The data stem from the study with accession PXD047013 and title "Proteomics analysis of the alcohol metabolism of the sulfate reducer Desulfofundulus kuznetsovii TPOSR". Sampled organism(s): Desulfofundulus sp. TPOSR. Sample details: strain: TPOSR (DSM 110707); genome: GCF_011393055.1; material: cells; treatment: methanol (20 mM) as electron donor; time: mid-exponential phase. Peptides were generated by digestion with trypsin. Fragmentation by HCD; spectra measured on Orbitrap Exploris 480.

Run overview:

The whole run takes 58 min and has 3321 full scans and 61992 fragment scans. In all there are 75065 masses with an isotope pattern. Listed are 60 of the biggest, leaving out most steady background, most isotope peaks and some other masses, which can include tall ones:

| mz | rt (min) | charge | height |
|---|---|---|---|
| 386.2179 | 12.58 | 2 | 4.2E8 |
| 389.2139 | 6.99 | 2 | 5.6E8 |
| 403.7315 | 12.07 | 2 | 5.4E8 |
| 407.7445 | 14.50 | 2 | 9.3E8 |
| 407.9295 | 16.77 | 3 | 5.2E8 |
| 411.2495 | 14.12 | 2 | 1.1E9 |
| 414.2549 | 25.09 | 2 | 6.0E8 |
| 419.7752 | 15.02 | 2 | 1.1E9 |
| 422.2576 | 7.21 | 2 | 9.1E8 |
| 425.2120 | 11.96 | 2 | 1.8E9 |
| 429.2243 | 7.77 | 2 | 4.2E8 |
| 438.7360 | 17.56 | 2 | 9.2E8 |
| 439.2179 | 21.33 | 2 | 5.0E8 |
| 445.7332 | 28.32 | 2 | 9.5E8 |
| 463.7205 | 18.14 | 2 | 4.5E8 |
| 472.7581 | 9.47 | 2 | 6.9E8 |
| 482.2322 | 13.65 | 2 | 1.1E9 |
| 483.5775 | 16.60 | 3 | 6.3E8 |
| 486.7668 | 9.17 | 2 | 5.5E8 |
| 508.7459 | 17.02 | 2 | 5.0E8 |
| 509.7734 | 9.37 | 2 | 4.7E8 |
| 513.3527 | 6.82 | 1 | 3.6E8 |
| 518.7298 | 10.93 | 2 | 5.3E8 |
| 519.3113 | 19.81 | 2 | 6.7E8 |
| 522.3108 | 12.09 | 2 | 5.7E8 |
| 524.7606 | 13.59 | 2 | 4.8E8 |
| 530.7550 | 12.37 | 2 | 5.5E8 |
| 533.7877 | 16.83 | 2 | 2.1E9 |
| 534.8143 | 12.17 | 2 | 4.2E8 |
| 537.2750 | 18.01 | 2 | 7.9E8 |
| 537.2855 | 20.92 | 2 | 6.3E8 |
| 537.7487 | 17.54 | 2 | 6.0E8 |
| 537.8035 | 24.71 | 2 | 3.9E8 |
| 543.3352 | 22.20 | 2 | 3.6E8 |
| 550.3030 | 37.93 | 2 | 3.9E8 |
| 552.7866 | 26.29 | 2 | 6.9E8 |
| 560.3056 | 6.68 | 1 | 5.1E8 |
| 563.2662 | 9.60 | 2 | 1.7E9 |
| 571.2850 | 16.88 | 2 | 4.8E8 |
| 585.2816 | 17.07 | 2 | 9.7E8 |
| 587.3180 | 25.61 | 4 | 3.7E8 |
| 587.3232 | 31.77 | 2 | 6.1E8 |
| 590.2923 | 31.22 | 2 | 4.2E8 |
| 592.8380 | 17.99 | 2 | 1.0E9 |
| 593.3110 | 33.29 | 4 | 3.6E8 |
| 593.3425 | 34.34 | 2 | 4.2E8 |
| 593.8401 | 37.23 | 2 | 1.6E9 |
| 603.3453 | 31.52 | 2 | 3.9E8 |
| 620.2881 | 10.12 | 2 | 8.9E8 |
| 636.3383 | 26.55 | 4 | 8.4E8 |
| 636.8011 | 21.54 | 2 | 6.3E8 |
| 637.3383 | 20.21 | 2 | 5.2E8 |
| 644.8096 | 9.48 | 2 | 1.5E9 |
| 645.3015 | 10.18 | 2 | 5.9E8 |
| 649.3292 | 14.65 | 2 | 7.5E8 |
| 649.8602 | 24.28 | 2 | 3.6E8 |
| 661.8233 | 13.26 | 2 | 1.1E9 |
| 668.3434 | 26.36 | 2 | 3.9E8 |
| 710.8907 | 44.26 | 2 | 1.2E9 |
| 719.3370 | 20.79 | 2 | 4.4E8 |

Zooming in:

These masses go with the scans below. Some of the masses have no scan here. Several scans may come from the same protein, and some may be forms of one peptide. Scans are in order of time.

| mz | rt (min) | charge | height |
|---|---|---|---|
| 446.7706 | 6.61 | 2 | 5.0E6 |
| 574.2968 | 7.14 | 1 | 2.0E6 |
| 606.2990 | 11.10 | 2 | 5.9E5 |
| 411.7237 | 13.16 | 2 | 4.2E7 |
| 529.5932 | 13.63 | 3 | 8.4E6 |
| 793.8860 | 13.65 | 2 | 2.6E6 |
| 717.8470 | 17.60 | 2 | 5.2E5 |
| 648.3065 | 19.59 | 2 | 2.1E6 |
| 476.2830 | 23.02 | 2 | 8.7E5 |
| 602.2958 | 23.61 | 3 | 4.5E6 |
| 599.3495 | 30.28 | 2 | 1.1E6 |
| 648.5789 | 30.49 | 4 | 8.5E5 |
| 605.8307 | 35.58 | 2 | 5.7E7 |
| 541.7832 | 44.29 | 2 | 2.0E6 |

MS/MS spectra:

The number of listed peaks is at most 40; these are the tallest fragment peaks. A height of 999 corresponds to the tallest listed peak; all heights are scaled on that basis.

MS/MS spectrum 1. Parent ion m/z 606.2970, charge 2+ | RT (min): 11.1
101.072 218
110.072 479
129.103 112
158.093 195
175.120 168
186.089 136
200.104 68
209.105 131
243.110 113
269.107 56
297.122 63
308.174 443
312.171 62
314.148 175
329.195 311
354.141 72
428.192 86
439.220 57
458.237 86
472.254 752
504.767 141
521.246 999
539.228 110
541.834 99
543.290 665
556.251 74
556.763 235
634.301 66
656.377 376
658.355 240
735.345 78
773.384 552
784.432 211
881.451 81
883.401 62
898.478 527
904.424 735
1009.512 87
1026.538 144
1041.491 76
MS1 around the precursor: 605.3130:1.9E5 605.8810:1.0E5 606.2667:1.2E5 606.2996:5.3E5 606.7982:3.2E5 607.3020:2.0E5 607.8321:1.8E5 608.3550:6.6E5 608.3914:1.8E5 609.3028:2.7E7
Peak labels:
| m/z | ion |
|---|---|
| 175.120 | y(1) |
| 329.195 | y(3) |
| 458.237 | y(4) |
| 658.355 | y(6) |
| 773.384 | y(7) |
| 904.424 | y(8) |
| 1041.491 | y(9) |
| 521.246 | y(9)++ |
| 556.763 | y(10)++ |
| 308.174 | b(3) |
| 883.401 | b(8) |
| 158.093 | y(1)-NH3 |
| 312.171 | y(3)-NH3 |
| 209.105 | internal AH |
| 269.107 | internal HM |
| 110.072 | imm. H |
Match: VAHMDTVEPGR
Match confidence: 99%
Other possibilities: none in contention
Source protein: Peptidase T-like protein (SAMN02745219_02233, A0A1M6I7I3, Desulfofundulus thermosubterraneus)

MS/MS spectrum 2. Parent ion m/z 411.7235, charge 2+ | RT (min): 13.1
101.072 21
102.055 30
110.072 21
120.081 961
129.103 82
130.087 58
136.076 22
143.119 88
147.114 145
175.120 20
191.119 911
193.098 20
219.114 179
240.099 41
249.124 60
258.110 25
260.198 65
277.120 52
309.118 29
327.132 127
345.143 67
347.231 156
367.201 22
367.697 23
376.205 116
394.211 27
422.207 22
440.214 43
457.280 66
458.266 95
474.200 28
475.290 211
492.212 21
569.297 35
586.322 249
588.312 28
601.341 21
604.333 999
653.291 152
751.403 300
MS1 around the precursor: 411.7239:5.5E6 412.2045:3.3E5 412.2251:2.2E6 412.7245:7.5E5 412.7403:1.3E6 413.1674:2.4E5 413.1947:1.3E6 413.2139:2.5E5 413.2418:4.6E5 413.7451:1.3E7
Peak labels:
| m/z | ion |
|---|---|
| 147.114 | y(1) |
| 260.198 | y(2) |
| 347.231 | y(3) |
| 475.290 | y(4) |
| 604.333 | y(5) |
| 751.403 | y(6) |
| 376.205 | y(6)++ |
| 219.114 | b(2) |
| 129.103 | y(1)-H2O |
| 130.087 | y(1)-NH3 |
| 457.280 | y(4)-H2O |
| 458.266 | y(4)-NH3 |
| 586.322 | y(5)-H2O |
| 367.201 | y(6)-H2O++ |
| 191.119 | a(2) |
| 240.099 | internal EQ-H2O |
| 249.124 | internal FE-CO |
| 258.110 | internal EQ |
| 277.120 | internal FE |
| 327.132 | internal EQS-H2O |
| 345.143 | internal EQS |
| 492.212 | internal FEQS |
| 101.072 | imm. Q |
| 102.055 | imm. E |
| 120.081 | imm. F |
Match: AFEQSIK
Match confidence: 99%
Other possibilities: none in contention
Source protein: Probable membrane transporter protein (SAMN02745219_00146, A0A1M6AHI6, Desulfofundulus thermosubterraneus)

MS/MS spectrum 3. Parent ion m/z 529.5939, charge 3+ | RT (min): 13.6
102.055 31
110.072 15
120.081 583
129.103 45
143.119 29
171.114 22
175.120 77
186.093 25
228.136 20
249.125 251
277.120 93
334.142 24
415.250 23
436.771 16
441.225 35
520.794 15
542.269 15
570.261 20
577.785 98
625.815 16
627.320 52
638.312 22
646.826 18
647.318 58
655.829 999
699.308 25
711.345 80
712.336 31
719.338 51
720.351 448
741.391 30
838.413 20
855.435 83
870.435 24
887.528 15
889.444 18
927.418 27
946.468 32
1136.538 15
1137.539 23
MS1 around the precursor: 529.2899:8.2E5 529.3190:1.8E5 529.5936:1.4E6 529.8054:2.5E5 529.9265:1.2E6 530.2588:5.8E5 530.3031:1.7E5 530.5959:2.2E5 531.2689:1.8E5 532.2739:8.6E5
Peak labels:
| m/z | ion |
|---|---|
| 175.120 | y(1) |
| 441.225 | y(3) |
| 570.261 | y(4) |
| 699.308 | y(5) |
| 927.418 | y(7) |
| 542.269 | y(8)++ |
| 577.785 | y(9)++ |
| 627.320 | y(10)++ |
| 655.829 | y(11)++ |
| 720.351 | y(12)++ |
| 277.120 | b(2) |
| 334.142 | b(3) |
| 1137.539 | y(9)-NH3 |
| 646.826 | y(11)-H2O++ |
| 647.318 | y(11)-NH3++ |
| 711.345 | y(12)-H2O++ |
| 249.125 | a(2) |
| 143.119 | internal VA-CO |
| 171.114 | internal VA |
| 228.136 | internal GVA |
| 102.055 | imm. E |
| 110.072 | imm. H |
| 120.081 | imm. F |
Match: FEGVARVEEEHER
Match confidence: 99%
Other possibilities: none in contention
Source protein: Rubrerythrin (SAMN02745219_03239, A0A1M6LTK3, Desulfofundulus thermosubterraneus)

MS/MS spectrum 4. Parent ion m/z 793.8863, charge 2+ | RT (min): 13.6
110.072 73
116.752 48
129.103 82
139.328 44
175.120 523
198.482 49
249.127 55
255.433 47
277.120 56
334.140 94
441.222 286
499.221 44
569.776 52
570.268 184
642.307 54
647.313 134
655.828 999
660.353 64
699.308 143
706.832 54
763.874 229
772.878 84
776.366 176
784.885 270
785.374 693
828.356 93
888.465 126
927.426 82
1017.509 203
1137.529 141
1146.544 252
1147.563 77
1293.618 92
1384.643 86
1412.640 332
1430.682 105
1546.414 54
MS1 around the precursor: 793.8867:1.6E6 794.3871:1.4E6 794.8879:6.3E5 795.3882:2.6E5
The same neutral mass as scan 3, in a different charge state and at about the same time. Shared peaks include that scan's b(2), b(3), y(1), y(3), y(4), y(5), y(7) and y(11)++.
Peak labels:
| m/z | ion |
|---|---|
| 175.120 | y(1) |
| 441.222 | y(3) |
| 570.268 | y(4) |
| 699.308 | y(5) |
| 828.356 | y(6) |
| 927.426 | y(7) |
| 655.828 | y(11)++ |
| 277.120 | b(2) |
| 334.140 | b(3) |
| 660.353 | b(6) |
| 888.465 | b(8) |
| 1017.509 | b(9) |
| 1146.544 | b(10) |
| 642.307 | b(11)++ |
| 1412.640 | b(12) |
| 706.832 | b(12)++ |
| 1137.529 | y(9)-NH3 |
| 1293.618 | y(11)-NH3 |
| 647.313 | y(11)-NH3++ |
| 249.127 | a(2) |
| 784.885 | p-H2O++ |
| 785.374 | p-NH3++ |
| 110.072 | imm. H |
Match: FEGVARVEEEHER
Match confidence: 99%
Other possibilities: none in contention
Source protein: Rubrerythrin (SAMN02745219_03239, A0A1M6LTK3, Desulfofundulus thermosubterraneus)

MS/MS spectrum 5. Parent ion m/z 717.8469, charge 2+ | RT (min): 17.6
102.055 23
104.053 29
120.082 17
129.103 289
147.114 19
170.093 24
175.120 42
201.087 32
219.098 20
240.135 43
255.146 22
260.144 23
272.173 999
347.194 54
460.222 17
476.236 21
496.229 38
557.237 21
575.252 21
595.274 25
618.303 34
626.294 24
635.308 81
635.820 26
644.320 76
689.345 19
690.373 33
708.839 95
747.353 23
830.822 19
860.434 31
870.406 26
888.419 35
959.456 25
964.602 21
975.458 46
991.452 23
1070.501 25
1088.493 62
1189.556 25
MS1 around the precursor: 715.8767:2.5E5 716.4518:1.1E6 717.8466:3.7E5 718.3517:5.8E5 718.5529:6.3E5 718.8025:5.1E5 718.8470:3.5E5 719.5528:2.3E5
Peak labels:
| m/z | ion |
|---|---|
| 219.098 | y(2) |
| 347.194 | y(3) |
| 476.236 | y(4) |
| 618.303 | y(6) |
| 747.353 | y(7) |
| 860.434 | y(8) |
| 975.458 | y(9) |
| 201.087 | b(2) |
| 460.222 | b(4) |
| 575.252 | b(5) |
| 888.419 | b(8) |
| 959.456 | b(9) |
| 1088.493 | b(10) |
| 644.320 | b(12)++ |
| 557.237 | b(5)-H2O |
| 870.406 | b(8)-H2O |
| 1070.501 | b(10)-H2O |
| 635.308 | b(12)-H2O++ |
| 102.055 | a(1) |
| 708.839 | p-H2O++ |
| 104.053 | imm. M |
Match: EAMKDIEAAEKAE
Match confidence: 99%
Other possibilities: none in contention
Source protein: IS607 family transposase (GFC01_02185, A0A6N7IMF1, Desulfofundulus thermobenzoicus)

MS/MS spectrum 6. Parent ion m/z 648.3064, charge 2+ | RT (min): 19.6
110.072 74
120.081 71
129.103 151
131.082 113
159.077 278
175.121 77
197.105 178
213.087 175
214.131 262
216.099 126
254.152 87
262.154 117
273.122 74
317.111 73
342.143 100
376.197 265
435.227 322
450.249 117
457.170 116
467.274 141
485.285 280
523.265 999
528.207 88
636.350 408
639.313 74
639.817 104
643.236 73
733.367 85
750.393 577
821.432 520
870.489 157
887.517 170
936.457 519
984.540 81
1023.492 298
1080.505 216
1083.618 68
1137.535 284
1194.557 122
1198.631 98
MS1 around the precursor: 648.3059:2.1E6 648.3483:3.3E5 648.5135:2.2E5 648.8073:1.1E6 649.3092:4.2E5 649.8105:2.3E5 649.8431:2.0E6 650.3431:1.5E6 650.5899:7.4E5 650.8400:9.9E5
Peak labels:
| m/z | ion |
|---|---|
| 175.121 | y(1) |
| 262.154 | y(2) |
| 376.197 | y(3) |
| 523.265 | y(4) |
| 636.350 | y(5) |
| 750.393 | y(6) |
| 821.432 | y(7) |
| 936.457 | y(8) |
| 1023.492 | y(9) |
| 1080.505 | y(10) |
| 1137.535 | y(11) |
| 1194.557 | y(12) |
| 159.077 | b(2) |
| 216.099 | b(3) |
| 273.122 | b(4) |
| 733.367 | y(6)-NH3 |
| 342.143 | b(5)-H2O |
| 457.170 | b(6)-H2O |
| 528.207 | b(7)-H2O |
| 643.236 | b(8)-NH3 |
| 131.082 | a(2) |
| 317.111 | internal GGSD |
| 120.081 | imm. F |
Match: TGGGSDANIFNSR
Match confidence: 99%
Other possibilities: none in contention
Source protein: Peptidase T-like protein (SAMN02745219_02233, A0A1M6I7I3, Desulfofundulus thermosubterraneus)

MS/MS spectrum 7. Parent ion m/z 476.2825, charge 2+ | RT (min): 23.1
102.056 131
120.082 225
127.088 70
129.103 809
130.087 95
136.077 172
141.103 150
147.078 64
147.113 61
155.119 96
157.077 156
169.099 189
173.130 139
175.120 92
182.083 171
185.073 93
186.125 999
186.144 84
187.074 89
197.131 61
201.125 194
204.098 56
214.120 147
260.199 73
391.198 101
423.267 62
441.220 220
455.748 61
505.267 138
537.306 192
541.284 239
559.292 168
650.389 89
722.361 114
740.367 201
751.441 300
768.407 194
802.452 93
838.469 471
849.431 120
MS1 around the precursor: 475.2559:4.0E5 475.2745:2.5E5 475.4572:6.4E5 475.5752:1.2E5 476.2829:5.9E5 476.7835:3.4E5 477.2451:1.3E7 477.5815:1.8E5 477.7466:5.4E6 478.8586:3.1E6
Peak labels:
| m/z | ion |
|---|---|
| 147.113 | y(1) |
| 260.199 | y(2) |
| 423.267 | y(3) |
| 537.306 | y(4) |
| 650.389 | y(5) |
| 751.441 | y(6) |
| 838.469 | y(7) |
| 201.125 | b(2) |
| 129.103 | y(1)-H2O |
| 130.087 | y(1)-NH3 |
| 173.130 | a(2) |
| 391.198 | internal INY |
| 136.077 | imm. Y |
Match: LSTINYLK
Match confidence: 99%
Other possibilities: none in contention
Source protein: Probable membrane transporter protein (SAMN02745219_00146, A0A1M6AHI6, Desulfofundulus thermosubterraneus)

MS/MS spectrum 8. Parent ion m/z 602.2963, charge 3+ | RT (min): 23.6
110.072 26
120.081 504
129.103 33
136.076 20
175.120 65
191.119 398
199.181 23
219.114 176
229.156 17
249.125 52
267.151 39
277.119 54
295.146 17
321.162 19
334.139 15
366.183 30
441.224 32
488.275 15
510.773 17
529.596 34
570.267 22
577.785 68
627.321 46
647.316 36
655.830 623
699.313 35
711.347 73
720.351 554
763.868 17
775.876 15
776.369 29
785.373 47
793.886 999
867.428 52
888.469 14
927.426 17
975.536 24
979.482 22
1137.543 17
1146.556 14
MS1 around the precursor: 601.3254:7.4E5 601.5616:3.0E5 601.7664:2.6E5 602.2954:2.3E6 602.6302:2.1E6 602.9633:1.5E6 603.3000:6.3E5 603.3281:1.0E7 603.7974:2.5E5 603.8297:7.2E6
Relative to scan 3, this peptide measures about 218.11 Da heavier. Shared peaks include scan 3's y(3), y(4), y(5), y(7), y(9)++, y(10)++, y(11)++ and y(12)++.
Peak labels:
| m/z | ion |
|---|---|
| 175.120 | y(1) |
| 441.224 | y(3) |
| 570.267 | y(4) |
| 699.313 | y(5) |
| 927.426 | y(7) |
| 577.785 | y(9)++ |
| 627.321 | y(10)++ |
| 655.830 | y(11)++ |
| 720.351 | y(12)++ |
| 793.886 | y(13)++ |
| 529.596 | y(13)+++ |
| 867.428 | y(14)++ |
| 219.114 | b(2) |
| 366.183 | b(3) |
| 1137.543 | y(9)-NH3 |
| 647.316 | y(11)-NH3++ |
| 711.347 | y(12)-H2O++ |
| 785.373 | y(13)-NH3++ |
| 191.119 | a(2) |
| 249.125 | internal FE-CO |
| 267.151 | internal FF-CO |
| 277.119 | internal FE |
| 295.146 | internal FF |
| 334.139 | internal FEG |
| 110.072 | imm. H |
| 120.081 | imm. F |
Match: AFFEGVARVEEEHER
Match confidence: 99%
Other possibilities: none in contention
Source protein: Rubrerythrin (SAMN02745219_03239, A0A1M6LTK3, Desulfofundulus thermosubterraneus)

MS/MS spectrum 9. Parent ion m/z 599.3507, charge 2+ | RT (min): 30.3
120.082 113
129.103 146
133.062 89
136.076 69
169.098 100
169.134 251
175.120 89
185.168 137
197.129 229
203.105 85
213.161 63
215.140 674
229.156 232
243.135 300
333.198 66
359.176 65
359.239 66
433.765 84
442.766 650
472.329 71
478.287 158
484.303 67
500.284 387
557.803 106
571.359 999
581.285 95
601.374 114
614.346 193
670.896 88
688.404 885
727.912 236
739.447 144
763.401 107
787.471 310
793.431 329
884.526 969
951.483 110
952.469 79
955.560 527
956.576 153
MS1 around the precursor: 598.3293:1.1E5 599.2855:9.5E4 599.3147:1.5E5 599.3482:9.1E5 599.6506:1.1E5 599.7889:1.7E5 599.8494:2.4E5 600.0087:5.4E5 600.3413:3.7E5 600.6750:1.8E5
Peak labels:
| m/z | ion |
|---|---|
| 175.120 | y(1) |
| 359.239 | y(3) |
| 472.329 | y(4) |
| 601.374 | y(5) |
| 688.404 | y(6) |
| 787.471 | y(7) |
| 884.526 | y(8) |
| 442.766 | y(8)++ |
| 955.560 | y(9) |
| 478.287 | y(9)++ |
| 243.135 | b(2) |
| 433.765 | y(8)-H2O++ |
| 215.140 | a(2) |
| 169.098 | internal AP |
| 169.134 | internal PV-CO |
| 197.129 | internal PV |
Match: EIAPVSELIAR
Match confidence: 99%
Other possibilities: none in contention
Source protein: Predicted oxidoreductase, contains short-chain dehydrogenase (SDR) and DUF2520 domains (SAMN02745219_01070, A0A1M6DZC1, Desulfofundulus thermosubterraneus)

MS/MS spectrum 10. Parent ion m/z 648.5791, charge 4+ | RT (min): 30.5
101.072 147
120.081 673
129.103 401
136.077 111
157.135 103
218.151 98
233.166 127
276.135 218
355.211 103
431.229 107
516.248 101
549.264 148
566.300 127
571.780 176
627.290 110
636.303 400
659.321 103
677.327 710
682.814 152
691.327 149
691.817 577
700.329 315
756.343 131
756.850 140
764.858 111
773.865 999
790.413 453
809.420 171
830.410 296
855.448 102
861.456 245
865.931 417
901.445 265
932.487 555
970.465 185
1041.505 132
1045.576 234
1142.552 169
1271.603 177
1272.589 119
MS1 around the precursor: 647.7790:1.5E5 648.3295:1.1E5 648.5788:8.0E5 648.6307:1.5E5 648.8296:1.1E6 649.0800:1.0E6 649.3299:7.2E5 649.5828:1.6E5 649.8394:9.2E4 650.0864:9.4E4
Peak labels:
| m/z | ion |
|---|---|
| 218.151 | y(2) |
| 355.211 | y(3) |
| 855.448 | y(7) |
| 970.465 | y(8) |
| 1041.505 | y(9) |
| 1142.552 | y(10) |
| 571.780 | y(10)++ |
| 1271.603 | y(11) |
| 636.303 | y(11)++ |
| 700.329 | y(12)++ |
| 773.865 | y(13)++ |
| 516.248 | y(13)+++ |
| 830.410 | y(14)++ |
| 865.931 | y(15)++ |
| 901.445 | y(16)++ |
| 549.264 | b(5) |
| 677.327 | b(6) |
| 790.413 | b(7) |
| 861.456 | b(8) |
| 431.229 | b(8)++ |
| 932.487 | b(9) |
| 1045.576 | b(10) |
| 129.103 | y(1)-H2O |
| 627.290 | y(11)-H2O++ |
| 691.327 | y(12)-H2O++ |
| 691.817 | y(12)-NH3++ |
| 764.858 | y(13)-H2O++ |
| 659.321 | b(6)-H2O |
| 276.135 | internal FQ |
| 101.072 | imm. Q |
| 120.081 | imm. F |
| 136.077 | imm. Y |
Match: KAGYEQIAAIFQETADNEKEHAK
Match confidence: 99%
Other possibilities: none in contention
Source protein: Rubrerythrin (SAMN02745219_03239, A0A1M6LTK3, Desulfofundulus thermosubterraneus)

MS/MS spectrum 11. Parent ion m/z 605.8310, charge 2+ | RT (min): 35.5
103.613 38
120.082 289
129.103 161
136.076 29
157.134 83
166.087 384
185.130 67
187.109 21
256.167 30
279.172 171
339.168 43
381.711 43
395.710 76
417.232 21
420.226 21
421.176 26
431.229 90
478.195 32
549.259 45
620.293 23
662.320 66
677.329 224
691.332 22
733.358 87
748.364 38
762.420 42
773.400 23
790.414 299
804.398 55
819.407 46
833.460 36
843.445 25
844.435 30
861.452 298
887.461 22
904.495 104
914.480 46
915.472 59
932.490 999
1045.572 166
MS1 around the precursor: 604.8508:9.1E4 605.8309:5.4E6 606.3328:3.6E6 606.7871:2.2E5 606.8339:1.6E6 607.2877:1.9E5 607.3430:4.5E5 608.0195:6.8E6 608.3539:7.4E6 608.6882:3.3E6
Against scan 10, this peptide measures about 1380.64 Da lighter. The peaks in common include scan 10's b(6), b(7), b(8), b(8)++, b(9) and b(10).
Peak labels:
| m/z | ion |
|---|---|
| 166.087 | y(1) |
| 279.172 | y(2) |
| 420.226 | b(4) |
| 677.329 | b(6) |
| 339.168 | b(6)++ |
| 790.414 | b(7) |
| 395.710 | b(7)++ |
| 861.452 | b(8) |
| 431.229 | b(8)++ |
| 932.490 | b(9) |
| 1045.572 | b(10) |
| 843.445 | b(8)-H2O |
| 914.480 | b(9)-H2O |
| 762.420 | a(7) |
| 833.460 | a(8) |
| 904.495 | a(9) |
| 157.134 | internal IA-CO |
| 185.130 | internal IA |
| 256.167 | internal IAA |
| 421.176 | internal YEQ |
| 478.195 | internal GYEQ |
| 120.082 | imm. F |
| 136.076 | imm. Y |
Match: KAGYEQIAAIF
Match confidence: 99%
Other possibilities: none in contention
Source protein: Rubrerythrin (SAMN02745219_03239, A0A1M6LTK3, Desulfofundulus thermosubterraneus)

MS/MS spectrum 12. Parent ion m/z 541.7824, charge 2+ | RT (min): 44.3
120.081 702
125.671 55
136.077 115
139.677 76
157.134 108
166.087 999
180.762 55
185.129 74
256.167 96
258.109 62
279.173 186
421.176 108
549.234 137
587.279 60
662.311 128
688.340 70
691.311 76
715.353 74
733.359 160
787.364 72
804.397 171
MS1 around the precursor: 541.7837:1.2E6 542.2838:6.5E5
Compared with scan 11, the neutral mass is about 128.10 Da lighter. The peaks in common include that scan's y(1) and y(2). Moved by the same mass: scan 11's b(6) to 549.234 (b(5) here), b(8) to 733.359 (b(7) here), b(9) to 804.397 (b(8) here).
Peak labels:
| m/z | ion |
|---|---|
| 166.087 | y(1) |
| 279.173 | y(2) |
| 421.176 | b(4) |
| 549.234 | b(5) |
| 733.359 | b(7) |
| 804.397 | b(8) |
| 715.353 | b(7)-H2O |
| 787.364 | b(8)-NH3 |
| 157.134 | internal IA-CO |
| 185.129 | internal IA |
| 256.167 | internal IAA |
| 258.109 | internal EQ |
| 120.081 | imm. F |
| 136.077 | imm. Y |
Match: AGYEQIAAIF
Match confidence: 99%
Other possibilities: none in contention
Source protein: Rubrerythrin (SAMN02745219_03239, A0A1M6LTK3, Desulfofundulus thermosubterraneus)

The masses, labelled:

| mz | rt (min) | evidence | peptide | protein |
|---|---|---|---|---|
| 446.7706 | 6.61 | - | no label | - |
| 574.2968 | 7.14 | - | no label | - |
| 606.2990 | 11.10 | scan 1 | VAHMDTVEPGR | Peptidase T-like protein (A0A1M6I7I3) |
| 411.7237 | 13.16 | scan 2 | AFEQSIK | Probable membrane transporter protein (A0A1M6AHI6) |
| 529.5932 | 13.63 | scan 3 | FEGVARVEEEHER | Rubrerythrin (A0A1M6LTK3) |
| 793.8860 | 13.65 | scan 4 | FEGVARVEEEHER | Rubrerythrin (A0A1M6LTK3) |
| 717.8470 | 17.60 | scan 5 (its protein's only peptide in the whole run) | EAMKDIEAAEKAE | IS607 family transposase (A0A6N7IMF1) (rests on one peptide) |
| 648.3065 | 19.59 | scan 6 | TGGGSDANIFNSR | Peptidase T-like protein (A0A1M6I7I3) |
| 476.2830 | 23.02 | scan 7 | LSTINYLK | Probable membrane transporter protein (A0A1M6AHI6) |
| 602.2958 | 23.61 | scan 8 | AFFEGVARVEEEHER | Rubrerythrin (A0A1M6LTK3) |
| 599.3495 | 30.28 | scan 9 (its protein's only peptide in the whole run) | EIAPVSELIAR | Predicted oxidoreductase, contains short-chain dehydrogenase (SDR) and DUF2520 domains (A0A1M6DZC1) (rests on one peptide) |
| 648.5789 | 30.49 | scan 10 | KAGYEQIAAIFQETADNEKEHAK | Rubrerythrin (A0A1M6LTK3) |
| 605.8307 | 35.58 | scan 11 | KAGYEQIAAIF | Rubrerythrin (A0A1M6LTK3) |
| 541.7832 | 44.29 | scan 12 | AGYEQIAAIF | Rubrerythrin (A0A1M6LTK3) |

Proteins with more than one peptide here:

- Scans 1 and 6: 2 peptides of Peptidase T-like protein (SAMN02745219_02233, A0A1M6I7I3, Desulfofundulus thermosubterraneus). These scans cover residues 74-84 and 317-329 of its 371 residues.
- Scans 2 and 7: 2 peptides of Probable membrane transporter protein (SAMN02745219_00146, A0A1M6AHI6, Desulfofundulus thermosubterraneus). These scans cover residues 159-166 and 238-244 of its 403 residues.
- Scans 3, 4, 8, 10, 11 and 12: 5 peptides of Rubrerythrin (SAMN02745219_03239, A0A1M6LTK3, Desulfofundulus thermosubterraneus). These scans cover residues 36-58 and 106-120 of its 178 residues.